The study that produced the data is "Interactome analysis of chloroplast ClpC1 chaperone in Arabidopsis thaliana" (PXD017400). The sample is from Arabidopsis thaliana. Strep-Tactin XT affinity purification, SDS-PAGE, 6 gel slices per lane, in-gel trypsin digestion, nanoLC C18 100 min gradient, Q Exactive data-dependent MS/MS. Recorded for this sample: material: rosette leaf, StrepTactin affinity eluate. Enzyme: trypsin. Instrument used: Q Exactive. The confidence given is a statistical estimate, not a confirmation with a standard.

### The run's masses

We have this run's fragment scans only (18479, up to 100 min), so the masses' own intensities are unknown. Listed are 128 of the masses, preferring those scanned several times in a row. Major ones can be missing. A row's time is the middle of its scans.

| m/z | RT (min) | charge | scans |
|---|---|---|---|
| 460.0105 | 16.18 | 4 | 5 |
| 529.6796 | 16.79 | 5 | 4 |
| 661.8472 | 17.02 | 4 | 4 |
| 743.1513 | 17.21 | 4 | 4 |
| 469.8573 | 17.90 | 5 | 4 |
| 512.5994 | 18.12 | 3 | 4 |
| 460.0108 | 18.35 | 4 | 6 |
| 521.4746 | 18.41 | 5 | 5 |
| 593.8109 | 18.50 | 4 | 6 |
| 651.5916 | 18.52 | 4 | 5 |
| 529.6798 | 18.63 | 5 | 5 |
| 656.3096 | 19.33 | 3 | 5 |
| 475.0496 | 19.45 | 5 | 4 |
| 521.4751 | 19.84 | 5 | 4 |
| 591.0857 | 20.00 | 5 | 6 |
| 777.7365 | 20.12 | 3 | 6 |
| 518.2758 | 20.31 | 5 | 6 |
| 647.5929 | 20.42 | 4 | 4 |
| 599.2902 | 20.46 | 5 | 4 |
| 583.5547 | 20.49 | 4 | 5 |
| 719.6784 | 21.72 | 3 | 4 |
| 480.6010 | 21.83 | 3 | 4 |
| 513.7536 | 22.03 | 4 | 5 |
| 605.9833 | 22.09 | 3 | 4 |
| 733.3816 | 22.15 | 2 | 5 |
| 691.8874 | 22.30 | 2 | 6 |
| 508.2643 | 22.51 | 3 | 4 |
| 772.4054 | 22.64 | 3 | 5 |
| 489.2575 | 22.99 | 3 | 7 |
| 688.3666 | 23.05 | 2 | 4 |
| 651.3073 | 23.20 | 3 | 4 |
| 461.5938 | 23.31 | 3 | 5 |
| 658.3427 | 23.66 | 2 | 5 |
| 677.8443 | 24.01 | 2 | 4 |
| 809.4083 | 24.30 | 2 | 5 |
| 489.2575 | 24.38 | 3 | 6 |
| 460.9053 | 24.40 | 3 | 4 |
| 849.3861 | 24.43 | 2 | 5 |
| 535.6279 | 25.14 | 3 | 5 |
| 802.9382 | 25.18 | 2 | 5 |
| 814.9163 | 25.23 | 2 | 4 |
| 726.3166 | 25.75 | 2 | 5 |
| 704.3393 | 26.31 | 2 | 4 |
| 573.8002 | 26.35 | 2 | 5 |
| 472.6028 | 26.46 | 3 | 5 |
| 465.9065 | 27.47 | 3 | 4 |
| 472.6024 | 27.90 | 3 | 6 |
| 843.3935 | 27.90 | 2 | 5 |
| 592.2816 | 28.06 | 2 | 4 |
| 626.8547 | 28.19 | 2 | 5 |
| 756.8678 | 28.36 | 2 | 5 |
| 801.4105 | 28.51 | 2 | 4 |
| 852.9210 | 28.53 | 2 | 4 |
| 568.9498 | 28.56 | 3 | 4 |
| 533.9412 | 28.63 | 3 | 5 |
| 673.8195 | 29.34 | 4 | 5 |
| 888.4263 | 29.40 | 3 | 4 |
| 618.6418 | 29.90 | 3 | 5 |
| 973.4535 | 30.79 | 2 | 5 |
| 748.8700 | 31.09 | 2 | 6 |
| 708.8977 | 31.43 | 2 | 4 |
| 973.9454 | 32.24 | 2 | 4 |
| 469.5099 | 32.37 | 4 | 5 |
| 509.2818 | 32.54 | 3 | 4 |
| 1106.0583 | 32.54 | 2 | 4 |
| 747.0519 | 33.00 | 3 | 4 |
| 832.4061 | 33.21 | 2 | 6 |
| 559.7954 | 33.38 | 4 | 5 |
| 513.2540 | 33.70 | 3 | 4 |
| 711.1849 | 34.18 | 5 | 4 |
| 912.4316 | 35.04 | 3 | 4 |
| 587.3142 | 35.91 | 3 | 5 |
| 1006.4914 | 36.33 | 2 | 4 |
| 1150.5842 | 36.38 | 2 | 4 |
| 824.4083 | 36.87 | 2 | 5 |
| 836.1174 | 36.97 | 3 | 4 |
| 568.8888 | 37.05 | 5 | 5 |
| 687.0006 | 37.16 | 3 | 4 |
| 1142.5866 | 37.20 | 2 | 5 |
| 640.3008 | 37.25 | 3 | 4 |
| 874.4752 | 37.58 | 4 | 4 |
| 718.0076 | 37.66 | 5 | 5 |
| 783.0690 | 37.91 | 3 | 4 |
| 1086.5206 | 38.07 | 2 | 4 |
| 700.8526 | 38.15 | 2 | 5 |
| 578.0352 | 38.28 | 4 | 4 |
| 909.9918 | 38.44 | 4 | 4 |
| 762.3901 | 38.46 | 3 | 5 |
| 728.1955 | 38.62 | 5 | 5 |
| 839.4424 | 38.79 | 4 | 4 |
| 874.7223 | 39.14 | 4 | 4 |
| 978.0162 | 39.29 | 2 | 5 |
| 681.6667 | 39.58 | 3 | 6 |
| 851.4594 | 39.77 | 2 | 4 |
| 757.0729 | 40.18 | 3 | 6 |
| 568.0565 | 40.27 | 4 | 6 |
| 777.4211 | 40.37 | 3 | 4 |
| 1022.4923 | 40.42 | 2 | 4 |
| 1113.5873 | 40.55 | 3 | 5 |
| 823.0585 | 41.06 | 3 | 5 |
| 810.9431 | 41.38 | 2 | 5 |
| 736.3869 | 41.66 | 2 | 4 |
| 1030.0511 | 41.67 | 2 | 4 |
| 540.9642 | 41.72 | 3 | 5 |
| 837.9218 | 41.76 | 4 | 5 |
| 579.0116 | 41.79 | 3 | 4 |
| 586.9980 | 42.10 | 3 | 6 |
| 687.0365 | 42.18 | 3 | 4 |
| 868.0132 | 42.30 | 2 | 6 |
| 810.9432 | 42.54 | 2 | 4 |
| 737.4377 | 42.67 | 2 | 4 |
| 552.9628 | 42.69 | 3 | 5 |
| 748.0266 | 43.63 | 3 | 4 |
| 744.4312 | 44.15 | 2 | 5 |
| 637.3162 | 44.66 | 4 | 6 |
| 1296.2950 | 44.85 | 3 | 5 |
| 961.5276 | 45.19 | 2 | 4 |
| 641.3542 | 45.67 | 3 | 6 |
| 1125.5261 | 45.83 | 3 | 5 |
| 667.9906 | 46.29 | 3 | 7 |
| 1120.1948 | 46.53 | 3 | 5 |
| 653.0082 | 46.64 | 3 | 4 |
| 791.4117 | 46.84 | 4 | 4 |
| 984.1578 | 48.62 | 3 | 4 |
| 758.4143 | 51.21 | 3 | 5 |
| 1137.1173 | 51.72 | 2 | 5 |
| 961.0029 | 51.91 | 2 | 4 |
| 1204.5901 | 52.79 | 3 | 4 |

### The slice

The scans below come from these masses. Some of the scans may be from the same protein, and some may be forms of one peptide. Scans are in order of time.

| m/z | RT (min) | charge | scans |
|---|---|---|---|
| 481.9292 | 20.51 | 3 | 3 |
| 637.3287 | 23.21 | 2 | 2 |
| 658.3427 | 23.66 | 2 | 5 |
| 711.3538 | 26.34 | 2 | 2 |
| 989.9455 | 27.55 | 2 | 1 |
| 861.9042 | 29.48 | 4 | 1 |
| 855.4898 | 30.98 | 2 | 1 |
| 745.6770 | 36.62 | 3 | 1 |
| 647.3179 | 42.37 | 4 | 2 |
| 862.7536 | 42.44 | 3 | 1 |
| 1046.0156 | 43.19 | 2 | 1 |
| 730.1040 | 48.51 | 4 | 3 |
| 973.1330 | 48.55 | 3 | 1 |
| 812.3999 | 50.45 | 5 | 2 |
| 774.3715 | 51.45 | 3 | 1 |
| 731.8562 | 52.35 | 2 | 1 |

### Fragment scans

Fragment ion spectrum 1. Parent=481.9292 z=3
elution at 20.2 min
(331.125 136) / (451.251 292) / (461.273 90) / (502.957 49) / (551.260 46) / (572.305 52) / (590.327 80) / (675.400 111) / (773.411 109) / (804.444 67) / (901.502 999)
Explained peaks: 461.273 = y_4 | 675.400 = y_6 +TI | 804.444 = y_7 +E | 901.502 = y_8 +P | 451.251 = y_8(2+) | 331.125 = ASGD internal
Leading candidate: IASGDVPETIEGKK, fairly confident, 90%
Source protein: Chaperone protein ClpC1, chloroplastic (CLPC1, Q9FI56)

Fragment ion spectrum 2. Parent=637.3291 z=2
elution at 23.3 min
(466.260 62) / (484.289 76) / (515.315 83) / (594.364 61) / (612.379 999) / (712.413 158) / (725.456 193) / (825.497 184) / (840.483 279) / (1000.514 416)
Explained peaks: 515.315 = y_5 | 725.456 = y_7 +IP | 840.483 = y_8 +D | 1000.514 = y_9 +C[Carbamidomethyl] | 594.364 = y_6-H2O
Leading candidate: SSVC[Carbamidomethyl]DIPPTGIK, fairly confident, 90%
Source protein: Tubulin beta-1 chain (TUBB1, P12411)

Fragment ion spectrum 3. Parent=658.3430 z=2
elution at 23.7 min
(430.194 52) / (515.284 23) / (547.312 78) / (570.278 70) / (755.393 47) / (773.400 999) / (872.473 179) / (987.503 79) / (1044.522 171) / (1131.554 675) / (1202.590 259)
Explained peaks: 547.312 = y_5 | 773.400 = y_7 +PE | 872.473 = y_8 +V | 987.503 = y_9 +D | 1044.522 = y_10 +G | 1131.554 = y_11 +S | 1202.590 = y_12 +A | 755.393 = y_7-H2O | 570.278 = PETIE internal
Leading candidate: IASGDVPETIEGK, confident, 99%
Source protein: Chaperone protein ClpC1, chloroplastic (CLPC1, Q9FI56) (or a close relative)

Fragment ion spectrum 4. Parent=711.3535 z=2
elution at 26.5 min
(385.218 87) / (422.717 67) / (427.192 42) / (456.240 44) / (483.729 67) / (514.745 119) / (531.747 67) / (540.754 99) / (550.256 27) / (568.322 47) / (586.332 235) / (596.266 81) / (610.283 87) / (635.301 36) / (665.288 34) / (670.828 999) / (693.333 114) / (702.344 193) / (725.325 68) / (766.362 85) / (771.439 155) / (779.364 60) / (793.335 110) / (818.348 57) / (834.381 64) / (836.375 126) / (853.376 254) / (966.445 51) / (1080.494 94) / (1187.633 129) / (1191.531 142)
Explained peaks: 586.332 = y_5 | 725.325 = y_6 +D[Cation:Al] | 853.376 = y_8 +GA | 427.192 = y_8(2+) | 966.445 = y_9 +L | 483.729 = y_9(2+) | 1080.494 = y_10 +N | 540.754 = y_10(2+) | 456.240 = b_4 | 836.375 = b_8 | 385.218 = y_3-NH3 | 568.322 = y_5-H2O | 531.747 = y_10-H2O(2+) | 1191.531 = y_11-H2O | 596.266 = y_11-H2O(2+) | 818.348 = b_8-H2O | 702.344 = p-H2O(2+)
Leading candidate: VLENLGADPSNIR and an aluminium ion in place of three protons (+23.958 Da), position not fixed by the fragments, tentative, 40%; alternatively another sequence or form, tentative, 60%
Source protein: Chaperone protein ClpC1, chloroplastic (CLPC1, Q9FI56) (or a close relative), if the peptide is right

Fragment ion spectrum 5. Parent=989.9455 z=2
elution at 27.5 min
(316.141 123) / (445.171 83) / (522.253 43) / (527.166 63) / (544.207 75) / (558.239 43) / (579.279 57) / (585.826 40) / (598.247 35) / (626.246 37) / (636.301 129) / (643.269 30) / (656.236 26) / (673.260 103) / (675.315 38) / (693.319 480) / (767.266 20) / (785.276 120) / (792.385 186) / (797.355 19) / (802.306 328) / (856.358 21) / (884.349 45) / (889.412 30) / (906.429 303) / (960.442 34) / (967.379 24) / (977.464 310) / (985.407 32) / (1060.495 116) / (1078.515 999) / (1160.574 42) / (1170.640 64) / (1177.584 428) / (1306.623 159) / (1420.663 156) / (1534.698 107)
Explained peaks: 522.253 = y_5 | 579.279 = y_6 +G | 636.301 = y_7 +G | 693.319 = y_8 +G | 792.385 = y_9 +V | 906.429 = y_10 +N | 977.464 = y_11 +A | 1078.515 = y_12 +T | 1177.584 = y_13 +V | 1306.623 = y_14 +E | 1420.663 = y_15 +N | 1534.698 = y_16 +N | 445.171 = b_4 | 673.260 = b_6 +NN | 802.306 = b_7 +E | 675.315 = y_8-H2O | 889.412 = y_10-NH3 | 960.442 = y_11-NH3 | 1060.495 = y_12-H2O | 656.236 = b_6-NH3 | 785.276 = b_7-NH3 | 884.349 = b_8-NH3 | 985.407 = b_9-NH3
Leading candidate: [Formyl]-MVGENNEVTANVGGGSSSNK, leaning, 70%; alternatively another sequence or form, doubtful, 30%
Source protein: Chaperone protein ClpC1, chloroplastic (CLPC1, Q9FI56), if the peptide is right

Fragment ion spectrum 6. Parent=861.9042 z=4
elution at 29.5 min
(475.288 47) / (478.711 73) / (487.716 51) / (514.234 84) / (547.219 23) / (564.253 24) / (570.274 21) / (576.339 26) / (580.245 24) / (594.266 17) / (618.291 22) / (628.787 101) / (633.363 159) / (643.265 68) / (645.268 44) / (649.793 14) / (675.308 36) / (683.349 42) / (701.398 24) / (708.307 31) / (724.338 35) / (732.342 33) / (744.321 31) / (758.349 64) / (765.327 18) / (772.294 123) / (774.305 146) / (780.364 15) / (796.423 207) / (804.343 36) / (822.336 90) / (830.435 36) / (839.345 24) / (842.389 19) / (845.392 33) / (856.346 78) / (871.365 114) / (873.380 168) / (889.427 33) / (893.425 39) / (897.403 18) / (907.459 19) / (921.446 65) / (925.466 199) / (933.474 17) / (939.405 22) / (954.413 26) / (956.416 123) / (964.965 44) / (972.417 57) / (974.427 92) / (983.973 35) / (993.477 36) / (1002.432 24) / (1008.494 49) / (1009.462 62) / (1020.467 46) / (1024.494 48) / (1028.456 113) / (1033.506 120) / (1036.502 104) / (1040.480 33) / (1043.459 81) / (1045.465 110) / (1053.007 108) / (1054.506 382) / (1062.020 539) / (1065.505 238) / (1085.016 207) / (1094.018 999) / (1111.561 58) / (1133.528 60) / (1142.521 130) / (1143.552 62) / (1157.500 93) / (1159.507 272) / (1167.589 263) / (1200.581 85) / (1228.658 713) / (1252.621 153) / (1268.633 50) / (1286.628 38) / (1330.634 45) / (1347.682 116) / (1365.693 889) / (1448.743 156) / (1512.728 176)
Explained peaks: 475.288 = y_4 | 576.339 = y_5 +T | 633.363 = y_6 +G | 796.423 = y_7 +Y | 925.466 = y_8 +E | 1054.506 = y_9 +E | 1167.589 = y_10 +L | 1268.633 = y_11 +T | 1365.693 = y_12 +P | 683.349 = y_12(2+) | 1512.728 = y_13 +M[Oxidation] | 921.446 = y_16(2+) +SNK | 964.965 = y_17(2+) +S | 1008.494 = y_18(2+) +S | 1065.505 = y_20(2+) +GG | 1094.018 = y_21(2+) +G | 1143.552 = y_22(2+) +V | 1200.581 = y_23(2+) +N | 645.268 = b_6 | 774.305 = b_7 +E | 873.380 = b_8 +V | 974.427 = b_9 +T | 1045.465 = b_10 +A | 1159.507 = b_11 +N | 907.459 = y_8-H2O | 1036.502 = y_9-H2O | 1347.682 = y_12-H2O | 1033.506 = y_20-CH4SO(2+) | 1062.020 = y_21-CH4SO(2+) | 1085.016 = y_21-H2O(2+) | 856.346 = b_8-NH3 | 956.416 = b_9-H2O
Leading candidate: MVGENNEVTANVGGGSSSNKM[Oxidation]PTLEEYGTNLTK, confident, 99%
Source protein: Chaperone protein ClpC1, chloroplastic (CLPC1, Q9FI56)

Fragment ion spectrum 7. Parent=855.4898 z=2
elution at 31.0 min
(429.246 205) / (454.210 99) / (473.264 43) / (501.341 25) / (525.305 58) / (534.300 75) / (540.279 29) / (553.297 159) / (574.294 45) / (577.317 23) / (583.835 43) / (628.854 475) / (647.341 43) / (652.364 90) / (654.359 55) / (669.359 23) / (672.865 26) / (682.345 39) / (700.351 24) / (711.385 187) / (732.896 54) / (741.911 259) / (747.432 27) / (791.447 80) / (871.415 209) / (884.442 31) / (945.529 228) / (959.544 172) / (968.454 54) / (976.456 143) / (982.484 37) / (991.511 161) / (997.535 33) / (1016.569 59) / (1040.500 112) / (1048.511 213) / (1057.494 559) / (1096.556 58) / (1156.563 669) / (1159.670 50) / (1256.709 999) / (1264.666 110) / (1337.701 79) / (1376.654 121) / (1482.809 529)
Explained peaks: 501.341 = y_4 | 959.544 = y_8 | 1159.670 = y_10 +TV | 1256.709 = y_11 +P | 628.854 = y_11(2+) | 1482.809 = y_13 +PE | 741.911 = y_13(2+) | 791.447 = y_14(2+) +V | 652.364 = b_6 | 1096.556 = b_10 | 1337.701 = b_12 +IQ | 669.359 = b_12(2+) | 732.896 = y_13-H2O(2+) | 534.300 = b_5-NH3
Leading candidate: KVPEPTVDETIQILK, confident, 99%
Source protein: Chaperone protein ClpC1, chloroplastic (CLPC1, Q9FI56)

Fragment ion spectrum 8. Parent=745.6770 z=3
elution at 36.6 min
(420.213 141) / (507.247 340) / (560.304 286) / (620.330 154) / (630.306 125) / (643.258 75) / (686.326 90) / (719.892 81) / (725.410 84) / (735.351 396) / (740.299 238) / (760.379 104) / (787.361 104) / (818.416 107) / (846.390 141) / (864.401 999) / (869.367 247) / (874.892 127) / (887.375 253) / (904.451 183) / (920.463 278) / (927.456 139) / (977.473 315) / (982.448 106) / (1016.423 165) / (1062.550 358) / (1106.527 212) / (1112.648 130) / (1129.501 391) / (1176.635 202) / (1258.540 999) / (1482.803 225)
Explained peaks: 420.213 = y_4 | 507.247 = y_5 +S | 620.330 = y_6 +I | 735.351 = y_7 +D | 864.401 = y_8 +E | 977.473 = y_9 +I | 1106.527 = y_10 +E | 874.892 = y_15(2+) | 1129.501 = b_9 | 1258.540 = b_10 +E | 686.326 = b_11(2+) +I | 846.390 = y_8-H2O
Leading candidate: IEFPHNEFDEIEDISDTGK, fairly confident, 90%
Source protein: glutamate-1-semialdehyde 2,1-aminomutase (AT9943_LOCUS13094, A0A7G2ESI9)

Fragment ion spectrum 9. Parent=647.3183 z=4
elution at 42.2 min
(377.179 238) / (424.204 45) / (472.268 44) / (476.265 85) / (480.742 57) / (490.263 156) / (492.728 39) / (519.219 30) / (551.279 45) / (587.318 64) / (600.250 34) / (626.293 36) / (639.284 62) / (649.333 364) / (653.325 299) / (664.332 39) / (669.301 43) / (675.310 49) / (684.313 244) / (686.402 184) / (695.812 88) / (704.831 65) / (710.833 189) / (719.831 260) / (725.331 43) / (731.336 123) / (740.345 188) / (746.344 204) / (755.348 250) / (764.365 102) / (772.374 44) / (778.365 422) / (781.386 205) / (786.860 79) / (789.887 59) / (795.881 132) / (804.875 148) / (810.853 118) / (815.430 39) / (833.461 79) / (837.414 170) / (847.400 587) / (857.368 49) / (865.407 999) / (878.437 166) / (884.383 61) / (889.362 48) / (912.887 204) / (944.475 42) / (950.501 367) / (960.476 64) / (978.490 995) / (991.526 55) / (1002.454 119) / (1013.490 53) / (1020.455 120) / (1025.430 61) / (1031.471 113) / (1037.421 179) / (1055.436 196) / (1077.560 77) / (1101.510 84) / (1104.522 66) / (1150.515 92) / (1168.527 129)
Explained peaks: no ion series assigned
Leading candidate: unknown

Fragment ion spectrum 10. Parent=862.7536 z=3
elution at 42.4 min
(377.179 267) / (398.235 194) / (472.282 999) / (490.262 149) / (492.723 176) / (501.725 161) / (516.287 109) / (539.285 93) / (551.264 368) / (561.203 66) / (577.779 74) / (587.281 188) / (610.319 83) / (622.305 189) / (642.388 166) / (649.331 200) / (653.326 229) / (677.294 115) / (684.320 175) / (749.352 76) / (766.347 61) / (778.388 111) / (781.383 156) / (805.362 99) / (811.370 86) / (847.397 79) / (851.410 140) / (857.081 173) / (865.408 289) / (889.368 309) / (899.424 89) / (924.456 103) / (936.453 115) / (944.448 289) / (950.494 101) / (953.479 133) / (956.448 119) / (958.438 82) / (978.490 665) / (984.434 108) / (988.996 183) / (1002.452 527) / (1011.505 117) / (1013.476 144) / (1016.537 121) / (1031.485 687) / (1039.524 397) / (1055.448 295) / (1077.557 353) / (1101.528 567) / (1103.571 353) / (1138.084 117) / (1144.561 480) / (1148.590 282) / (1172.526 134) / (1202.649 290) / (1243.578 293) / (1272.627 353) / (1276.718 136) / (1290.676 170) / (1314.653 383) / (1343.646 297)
Explained peaks: 377.179 = y_3 +SDR | 490.262 = y_4 +I | 653.326 = y_5 +Y | 781.383 = y_6 +Q | 944.448 = y_7 +Y | 1031.485 = y_8 +S | 1144.561 = y_9 +L | 1272.627 = y_10 +Q | 1343.646 = y_11 +A | 649.331 = b_5 | 889.368 = b_7 +E[Cation:Al]S | 1002.452 = b_8 +L | 501.725 = b_8(2+) | 1101.528 = b_9 +V | 551.264 = b_9(2+) | 1243.578 = b_11 +AA | 622.305 = b_11(2+) | 778.388 = b_14(2+) +AQL | 1013.476 = y_8-H2O | 516.287 = b_4-H2O | 984.434 = b_8-H2O | 492.723 = b_8-H2O(2+) | 577.779 = b_10-H2O(2+) | 857.081 = p-NH3(3+)
Leading candidate: LRYTDESLVAAAQLSYQYISDR and an aluminium ion in place of three protons (+23.958 Da), position not fixed by the fragments, fairly confident, 90%
Source protein: Chaperone protein ClpC1, chloroplastic (CLPC1, Q9FI56)

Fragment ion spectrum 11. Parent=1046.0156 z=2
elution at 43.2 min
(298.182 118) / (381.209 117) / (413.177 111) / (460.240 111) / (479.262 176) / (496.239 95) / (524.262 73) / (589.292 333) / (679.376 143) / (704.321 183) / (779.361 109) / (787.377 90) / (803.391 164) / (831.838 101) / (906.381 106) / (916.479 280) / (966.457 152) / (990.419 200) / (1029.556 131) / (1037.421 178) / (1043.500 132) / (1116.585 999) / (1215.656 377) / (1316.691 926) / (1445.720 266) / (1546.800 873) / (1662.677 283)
Explained peaks: 589.292 = y_5 | 704.321 = y_6 +D | 803.391 = y_7 +V | 916.479 = y_8 +L | 1029.556 = y_9 +I | 1116.585 = y_10 +S | 1215.656 = y_11 +V | 1316.691 = y_12 +T | 1546.800 = y_14 +TE
Leading candidate: TNEEATETVSILVDGLEDR, confident, 99%
Source protein: UPF0496 protein At3g28270 (At3g28270, Q9LHD9)

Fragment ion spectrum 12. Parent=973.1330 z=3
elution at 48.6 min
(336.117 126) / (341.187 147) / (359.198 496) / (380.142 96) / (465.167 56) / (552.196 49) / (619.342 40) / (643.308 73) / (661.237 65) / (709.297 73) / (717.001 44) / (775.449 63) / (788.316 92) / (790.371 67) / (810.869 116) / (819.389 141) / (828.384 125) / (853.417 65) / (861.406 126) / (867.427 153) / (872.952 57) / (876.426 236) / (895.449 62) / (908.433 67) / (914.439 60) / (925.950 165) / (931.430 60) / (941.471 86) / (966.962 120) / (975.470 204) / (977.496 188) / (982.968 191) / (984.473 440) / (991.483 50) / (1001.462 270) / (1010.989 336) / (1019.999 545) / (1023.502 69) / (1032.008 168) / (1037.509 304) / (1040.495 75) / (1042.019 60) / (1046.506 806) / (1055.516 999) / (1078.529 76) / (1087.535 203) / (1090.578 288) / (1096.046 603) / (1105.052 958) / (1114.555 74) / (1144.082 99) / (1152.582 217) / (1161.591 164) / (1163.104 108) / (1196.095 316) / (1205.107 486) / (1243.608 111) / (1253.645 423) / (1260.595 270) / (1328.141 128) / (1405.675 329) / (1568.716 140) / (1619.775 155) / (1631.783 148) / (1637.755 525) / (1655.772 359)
Explained peaks: 359.198 = y_3 +PDK | 619.342 = y_5 +FL | 775.449 = y_6 +R | 914.439 = y_7 +D[Cation:Al] | 1001.462 = y_8 +S | 1114.555 = y_9 +I | 1405.675 = y_11 +QY | 1568.716 = y_12 +Y | 1655.772 = y_13 +S | 828.384 = y_13(2+) | 984.473 = y_16(2+) +AQL | 1019.999 = y_17(2+) +A | 1055.516 = y_18(2+) +A | 1105.052 = y_19(2+) +V | 1161.591 = y_20(2+) +L | 1205.107 = y_21(2+) +S | 380.142 = b_3 +YTD | 709.297 = b_6 +ESL | 341.187 = y_3-H2O | 1260.595 = y_10-NH3 | 1637.755 = y_13-H2O | 819.389 = y_13-H2O(2+) | 876.426 = y_14-NH3(2+) | 975.470 = y_16-H2O(2+) | 1010.989 = y_17-H2O(2+) | 1046.506 = y_18-H2O(2+) | 1096.046 = y_19-H2O(2+) | 1152.582 = y_20-H2O(2+) | 1196.095 = y_21-H2O(2+) | 790.371 = b_7-H2O | 861.406 = b_8-H2O
Leading candidate: YTDESLVAAAQLSYQYISDRFLPDK with an aluminium ion in place of three protons (+23.958 Da); the site is not settled, fairly confident, 90%
Source protein: Chaperone protein ClpC1, chloroplastic (CLPC1, Q9FI56)

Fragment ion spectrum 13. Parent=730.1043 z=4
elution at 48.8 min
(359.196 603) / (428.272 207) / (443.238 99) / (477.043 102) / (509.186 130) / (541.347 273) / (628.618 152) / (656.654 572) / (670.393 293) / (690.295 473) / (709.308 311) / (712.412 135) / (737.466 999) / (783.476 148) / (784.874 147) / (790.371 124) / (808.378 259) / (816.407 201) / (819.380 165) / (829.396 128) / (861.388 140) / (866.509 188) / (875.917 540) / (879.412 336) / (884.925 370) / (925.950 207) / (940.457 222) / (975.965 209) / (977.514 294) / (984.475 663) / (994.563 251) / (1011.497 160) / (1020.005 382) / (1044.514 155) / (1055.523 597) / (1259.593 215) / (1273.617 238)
Explained peaks: 359.196 = y_3 +PDK | 784.874 = y_12(2+) | 884.925 = y_14(2+) +LS | 984.475 = y_16(2+) +AQ | 656.654 = y_16(3+) | 1020.005 = y_17(2+) +A | 1055.523 = y_18(2+) +A | 509.186 = b_4 | 709.308 = b_6 +SL | 808.378 = b_7 +V | 879.412 = b_8 +A | 1259.593 = y_10-H2O | 819.380 = y_13-H2O(2+) | 875.917 = y_14-H2O(2+) | 940.457 = y_15-NH3(2+) | 975.965 = y_16-NH3(2+) | 1011.497 = y_17-NH3(2+) | 790.371 = b_7-H2O | 861.388 = b_8-H2O
Leading candidate: YTDESLVAAAQLSYQYISDRFLPDK and an aluminium ion in place of three protons (+23.958 Da), position not fixed by the fragments, tentative, 40%; alternatively another sequence or form, tentative, 60%
Source protein: Chaperone protein ClpC1, chloroplastic (CLPC1, Q9FI56), if the peptide is right

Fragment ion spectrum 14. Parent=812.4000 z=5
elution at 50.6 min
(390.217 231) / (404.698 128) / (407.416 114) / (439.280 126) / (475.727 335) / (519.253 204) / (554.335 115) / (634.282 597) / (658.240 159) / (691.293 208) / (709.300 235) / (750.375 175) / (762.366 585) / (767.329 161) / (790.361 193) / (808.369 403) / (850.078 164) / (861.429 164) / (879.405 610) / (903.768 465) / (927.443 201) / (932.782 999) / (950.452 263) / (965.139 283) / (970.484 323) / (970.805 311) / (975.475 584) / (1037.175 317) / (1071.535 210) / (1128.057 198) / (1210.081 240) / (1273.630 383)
Explained peaks: 519.253 = y_5 | 634.282 = y_6 +D | 975.475 = y_9 +DLI | 762.366 = y_14(2+) | 970.484 = y_17(2+) +RFL | 1071.535 = y_19(2+) +SD | 1128.057 = y_20(2+) +I | 1273.630 = y_22(2+) +QY | 903.768 = y_23(3+) +Y | 932.782 = y_24(3+) +S | 709.300 = b_6 | 808.369 = b_7 +V | 879.405 = b_8 +A | 950.452 = b_9 +A | 691.293 = b_6-H2O | 790.361 = b_7-H2O
Leading candidate: YTDESLVAAAQLSYQYISDRFLPDKAIDLIDEAGSR plus an aluminium ion in place of three protons (+23.958 Da), site not determined, tentative, 40%; alternatively another sequence or form, tentative, 60%
Source protein: Chaperone protein ClpC1, chloroplastic (CLPC1, Q9FI56), if the peptide is right

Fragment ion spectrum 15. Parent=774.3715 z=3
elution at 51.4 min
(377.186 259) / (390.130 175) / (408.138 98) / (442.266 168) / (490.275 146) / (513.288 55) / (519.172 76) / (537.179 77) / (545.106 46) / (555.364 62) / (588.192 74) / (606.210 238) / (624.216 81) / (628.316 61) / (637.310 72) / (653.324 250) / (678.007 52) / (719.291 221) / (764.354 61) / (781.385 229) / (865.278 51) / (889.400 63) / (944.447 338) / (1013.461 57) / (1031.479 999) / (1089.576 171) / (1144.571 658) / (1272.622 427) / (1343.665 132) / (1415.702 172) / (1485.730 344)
Relative to scan 10, this peptide measures about 265.15 Da lighter. Recurring here: scan 10's y_5, y_6, y_7, y_8, y_9, y_10 and y_11. Shifted by that mass: scan 10's b_7 to 624.216 (b_5 here).
Explained peaks: 653.324 = y_5 | 781.385 = y_6 +Q | 944.447 = y_7 +Y | 1031.479 = y_8 +S | 1144.571 = y_9 +L | 1272.622 = y_10 +Q | 1343.665 = y_11 +A | 1485.730 = y_13 +AA | 408.138 = b_3 +[Formyl]-YTD | 537.179 = b_4 +E | 624.216 = b_5 +S | 764.354 = y_6-NH3 | 1013.461 = y_8-H2O | 390.130 = b_3-H2O | 519.172 = b_4-H2O | 606.210 = b_5-H2O | 719.291 = b_6-H2O | 889.400 = b_8-H2O
Leading candidate: [Formyl]-YTDESLVAAAQLSYQYISDR, tentative, 60%; alternatively YT[Formyl]DESLVAAAQLSYQYISDR, doubtful, 25%; alternatively another sequence or form, doubtful, 15%
The site of the modification is ambiguous.
Source protein: Chaperone protein ClpC1, chloroplastic (CLPC1, Q9FI56)

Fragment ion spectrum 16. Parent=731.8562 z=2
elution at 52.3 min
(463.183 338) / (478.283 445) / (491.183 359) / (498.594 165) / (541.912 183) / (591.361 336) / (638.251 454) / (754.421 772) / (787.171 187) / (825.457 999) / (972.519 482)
Explained peaks: 478.283 = y_4 | 591.361 = y_5 +L | 754.421 = y_6 +Y | 825.457 = y_7 +A | 972.519 = y_8 +F | 491.183 = b_4 | 638.251 = b_5 +F | 463.183 = a_4
Leading candidate: [Gln->pyro-Glu]-QESYFAYLFGVR, fairly confident, 90%
Source protein: Xaa-Pro dipeptidase (AXX17_At4g33870, A0A178V4C5)

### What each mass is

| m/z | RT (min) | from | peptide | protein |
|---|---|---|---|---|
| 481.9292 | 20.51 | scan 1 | IASGDVPETIEGKK | CLPC1 |
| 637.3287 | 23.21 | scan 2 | SSVC[Carbamidomethyl]DIPPTGIK | TUBB1 |
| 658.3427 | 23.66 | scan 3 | IASGDVPETIEGK | CLPC1 (or a close relative) |
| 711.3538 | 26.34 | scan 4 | VLENLGADPSNIR + an aluminium ion in place of three protons (+23.958 Da) (site open) (only a guess) | CLPC1 (or a close relative), if the peptide is right |
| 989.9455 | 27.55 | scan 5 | [Formyl]-MVGENNEVTANVGGGSSSNK (uncertain) | CLPC1, if the peptide is right |
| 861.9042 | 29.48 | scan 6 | MVGENNEVTANVGGGSSSNKM[Oxidation]PTLEEYGTNLTK | CLPC1 |
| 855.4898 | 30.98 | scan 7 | KVPEPTVDETIQILK | CLPC1 |
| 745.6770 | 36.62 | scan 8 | IEFPHNEFDEIEDISDTGK | glutamate-1-semialdehyde 2,1-aminomutase (A0A7G2ESI9) |
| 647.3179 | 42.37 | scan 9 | unknown | - |
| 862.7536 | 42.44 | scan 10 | LRYTDESLVAAAQLSYQYISDR + an aluminium ion in place of three protons (+23.958 Da) (site open) | CLPC1 |
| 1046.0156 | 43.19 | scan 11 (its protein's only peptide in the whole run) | TNEEATETVSILVDGLEDR | At3g28270 (rests on one peptide) |
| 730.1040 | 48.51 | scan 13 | YTDESLVAAAQLSYQYISDRFLPDK with an aluminium ion in place of three protons (+23.958 Da); the site is not settled (only a guess) | CLPC1, if the peptide is right |
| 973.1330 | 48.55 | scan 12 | YTDESLVAAAQLSYQYISDRFLPDK with an aluminium ion in place of three protons (+23.958 Da); the site is not settled | CLPC1 |
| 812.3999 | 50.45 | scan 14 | YTDESLVAAAQLSYQYISDRFLPDKAIDLIDEAGSR plus an aluminium ion in place of three protons (+23.958 Da), site not determined (only a guess) | CLPC1, if the peptide is right |
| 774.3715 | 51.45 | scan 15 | [Formyl]-YTDESLVAAAQLSYQYISDR (site uncertain) | CLPC1 |
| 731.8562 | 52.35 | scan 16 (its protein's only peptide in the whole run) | [Gln->pyro-Glu]-QESYFAYLFGVR | Xaa-Pro dipeptidase (A0A178V4C5) (rests on one peptide) |

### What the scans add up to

- Scans 1, 3, 6, 7, 10, 12 and 15: 7 peptides of Chaperone protein ClpC1, chloroplastic (CLPC1, Q9FI56). These scans cover residues 234-266, 319-332, 432-446 and 458-484 of its 929 residues. 1 of the peptides could also come from a close relative. Scans 4, 5, 13 and 14 may belong here too.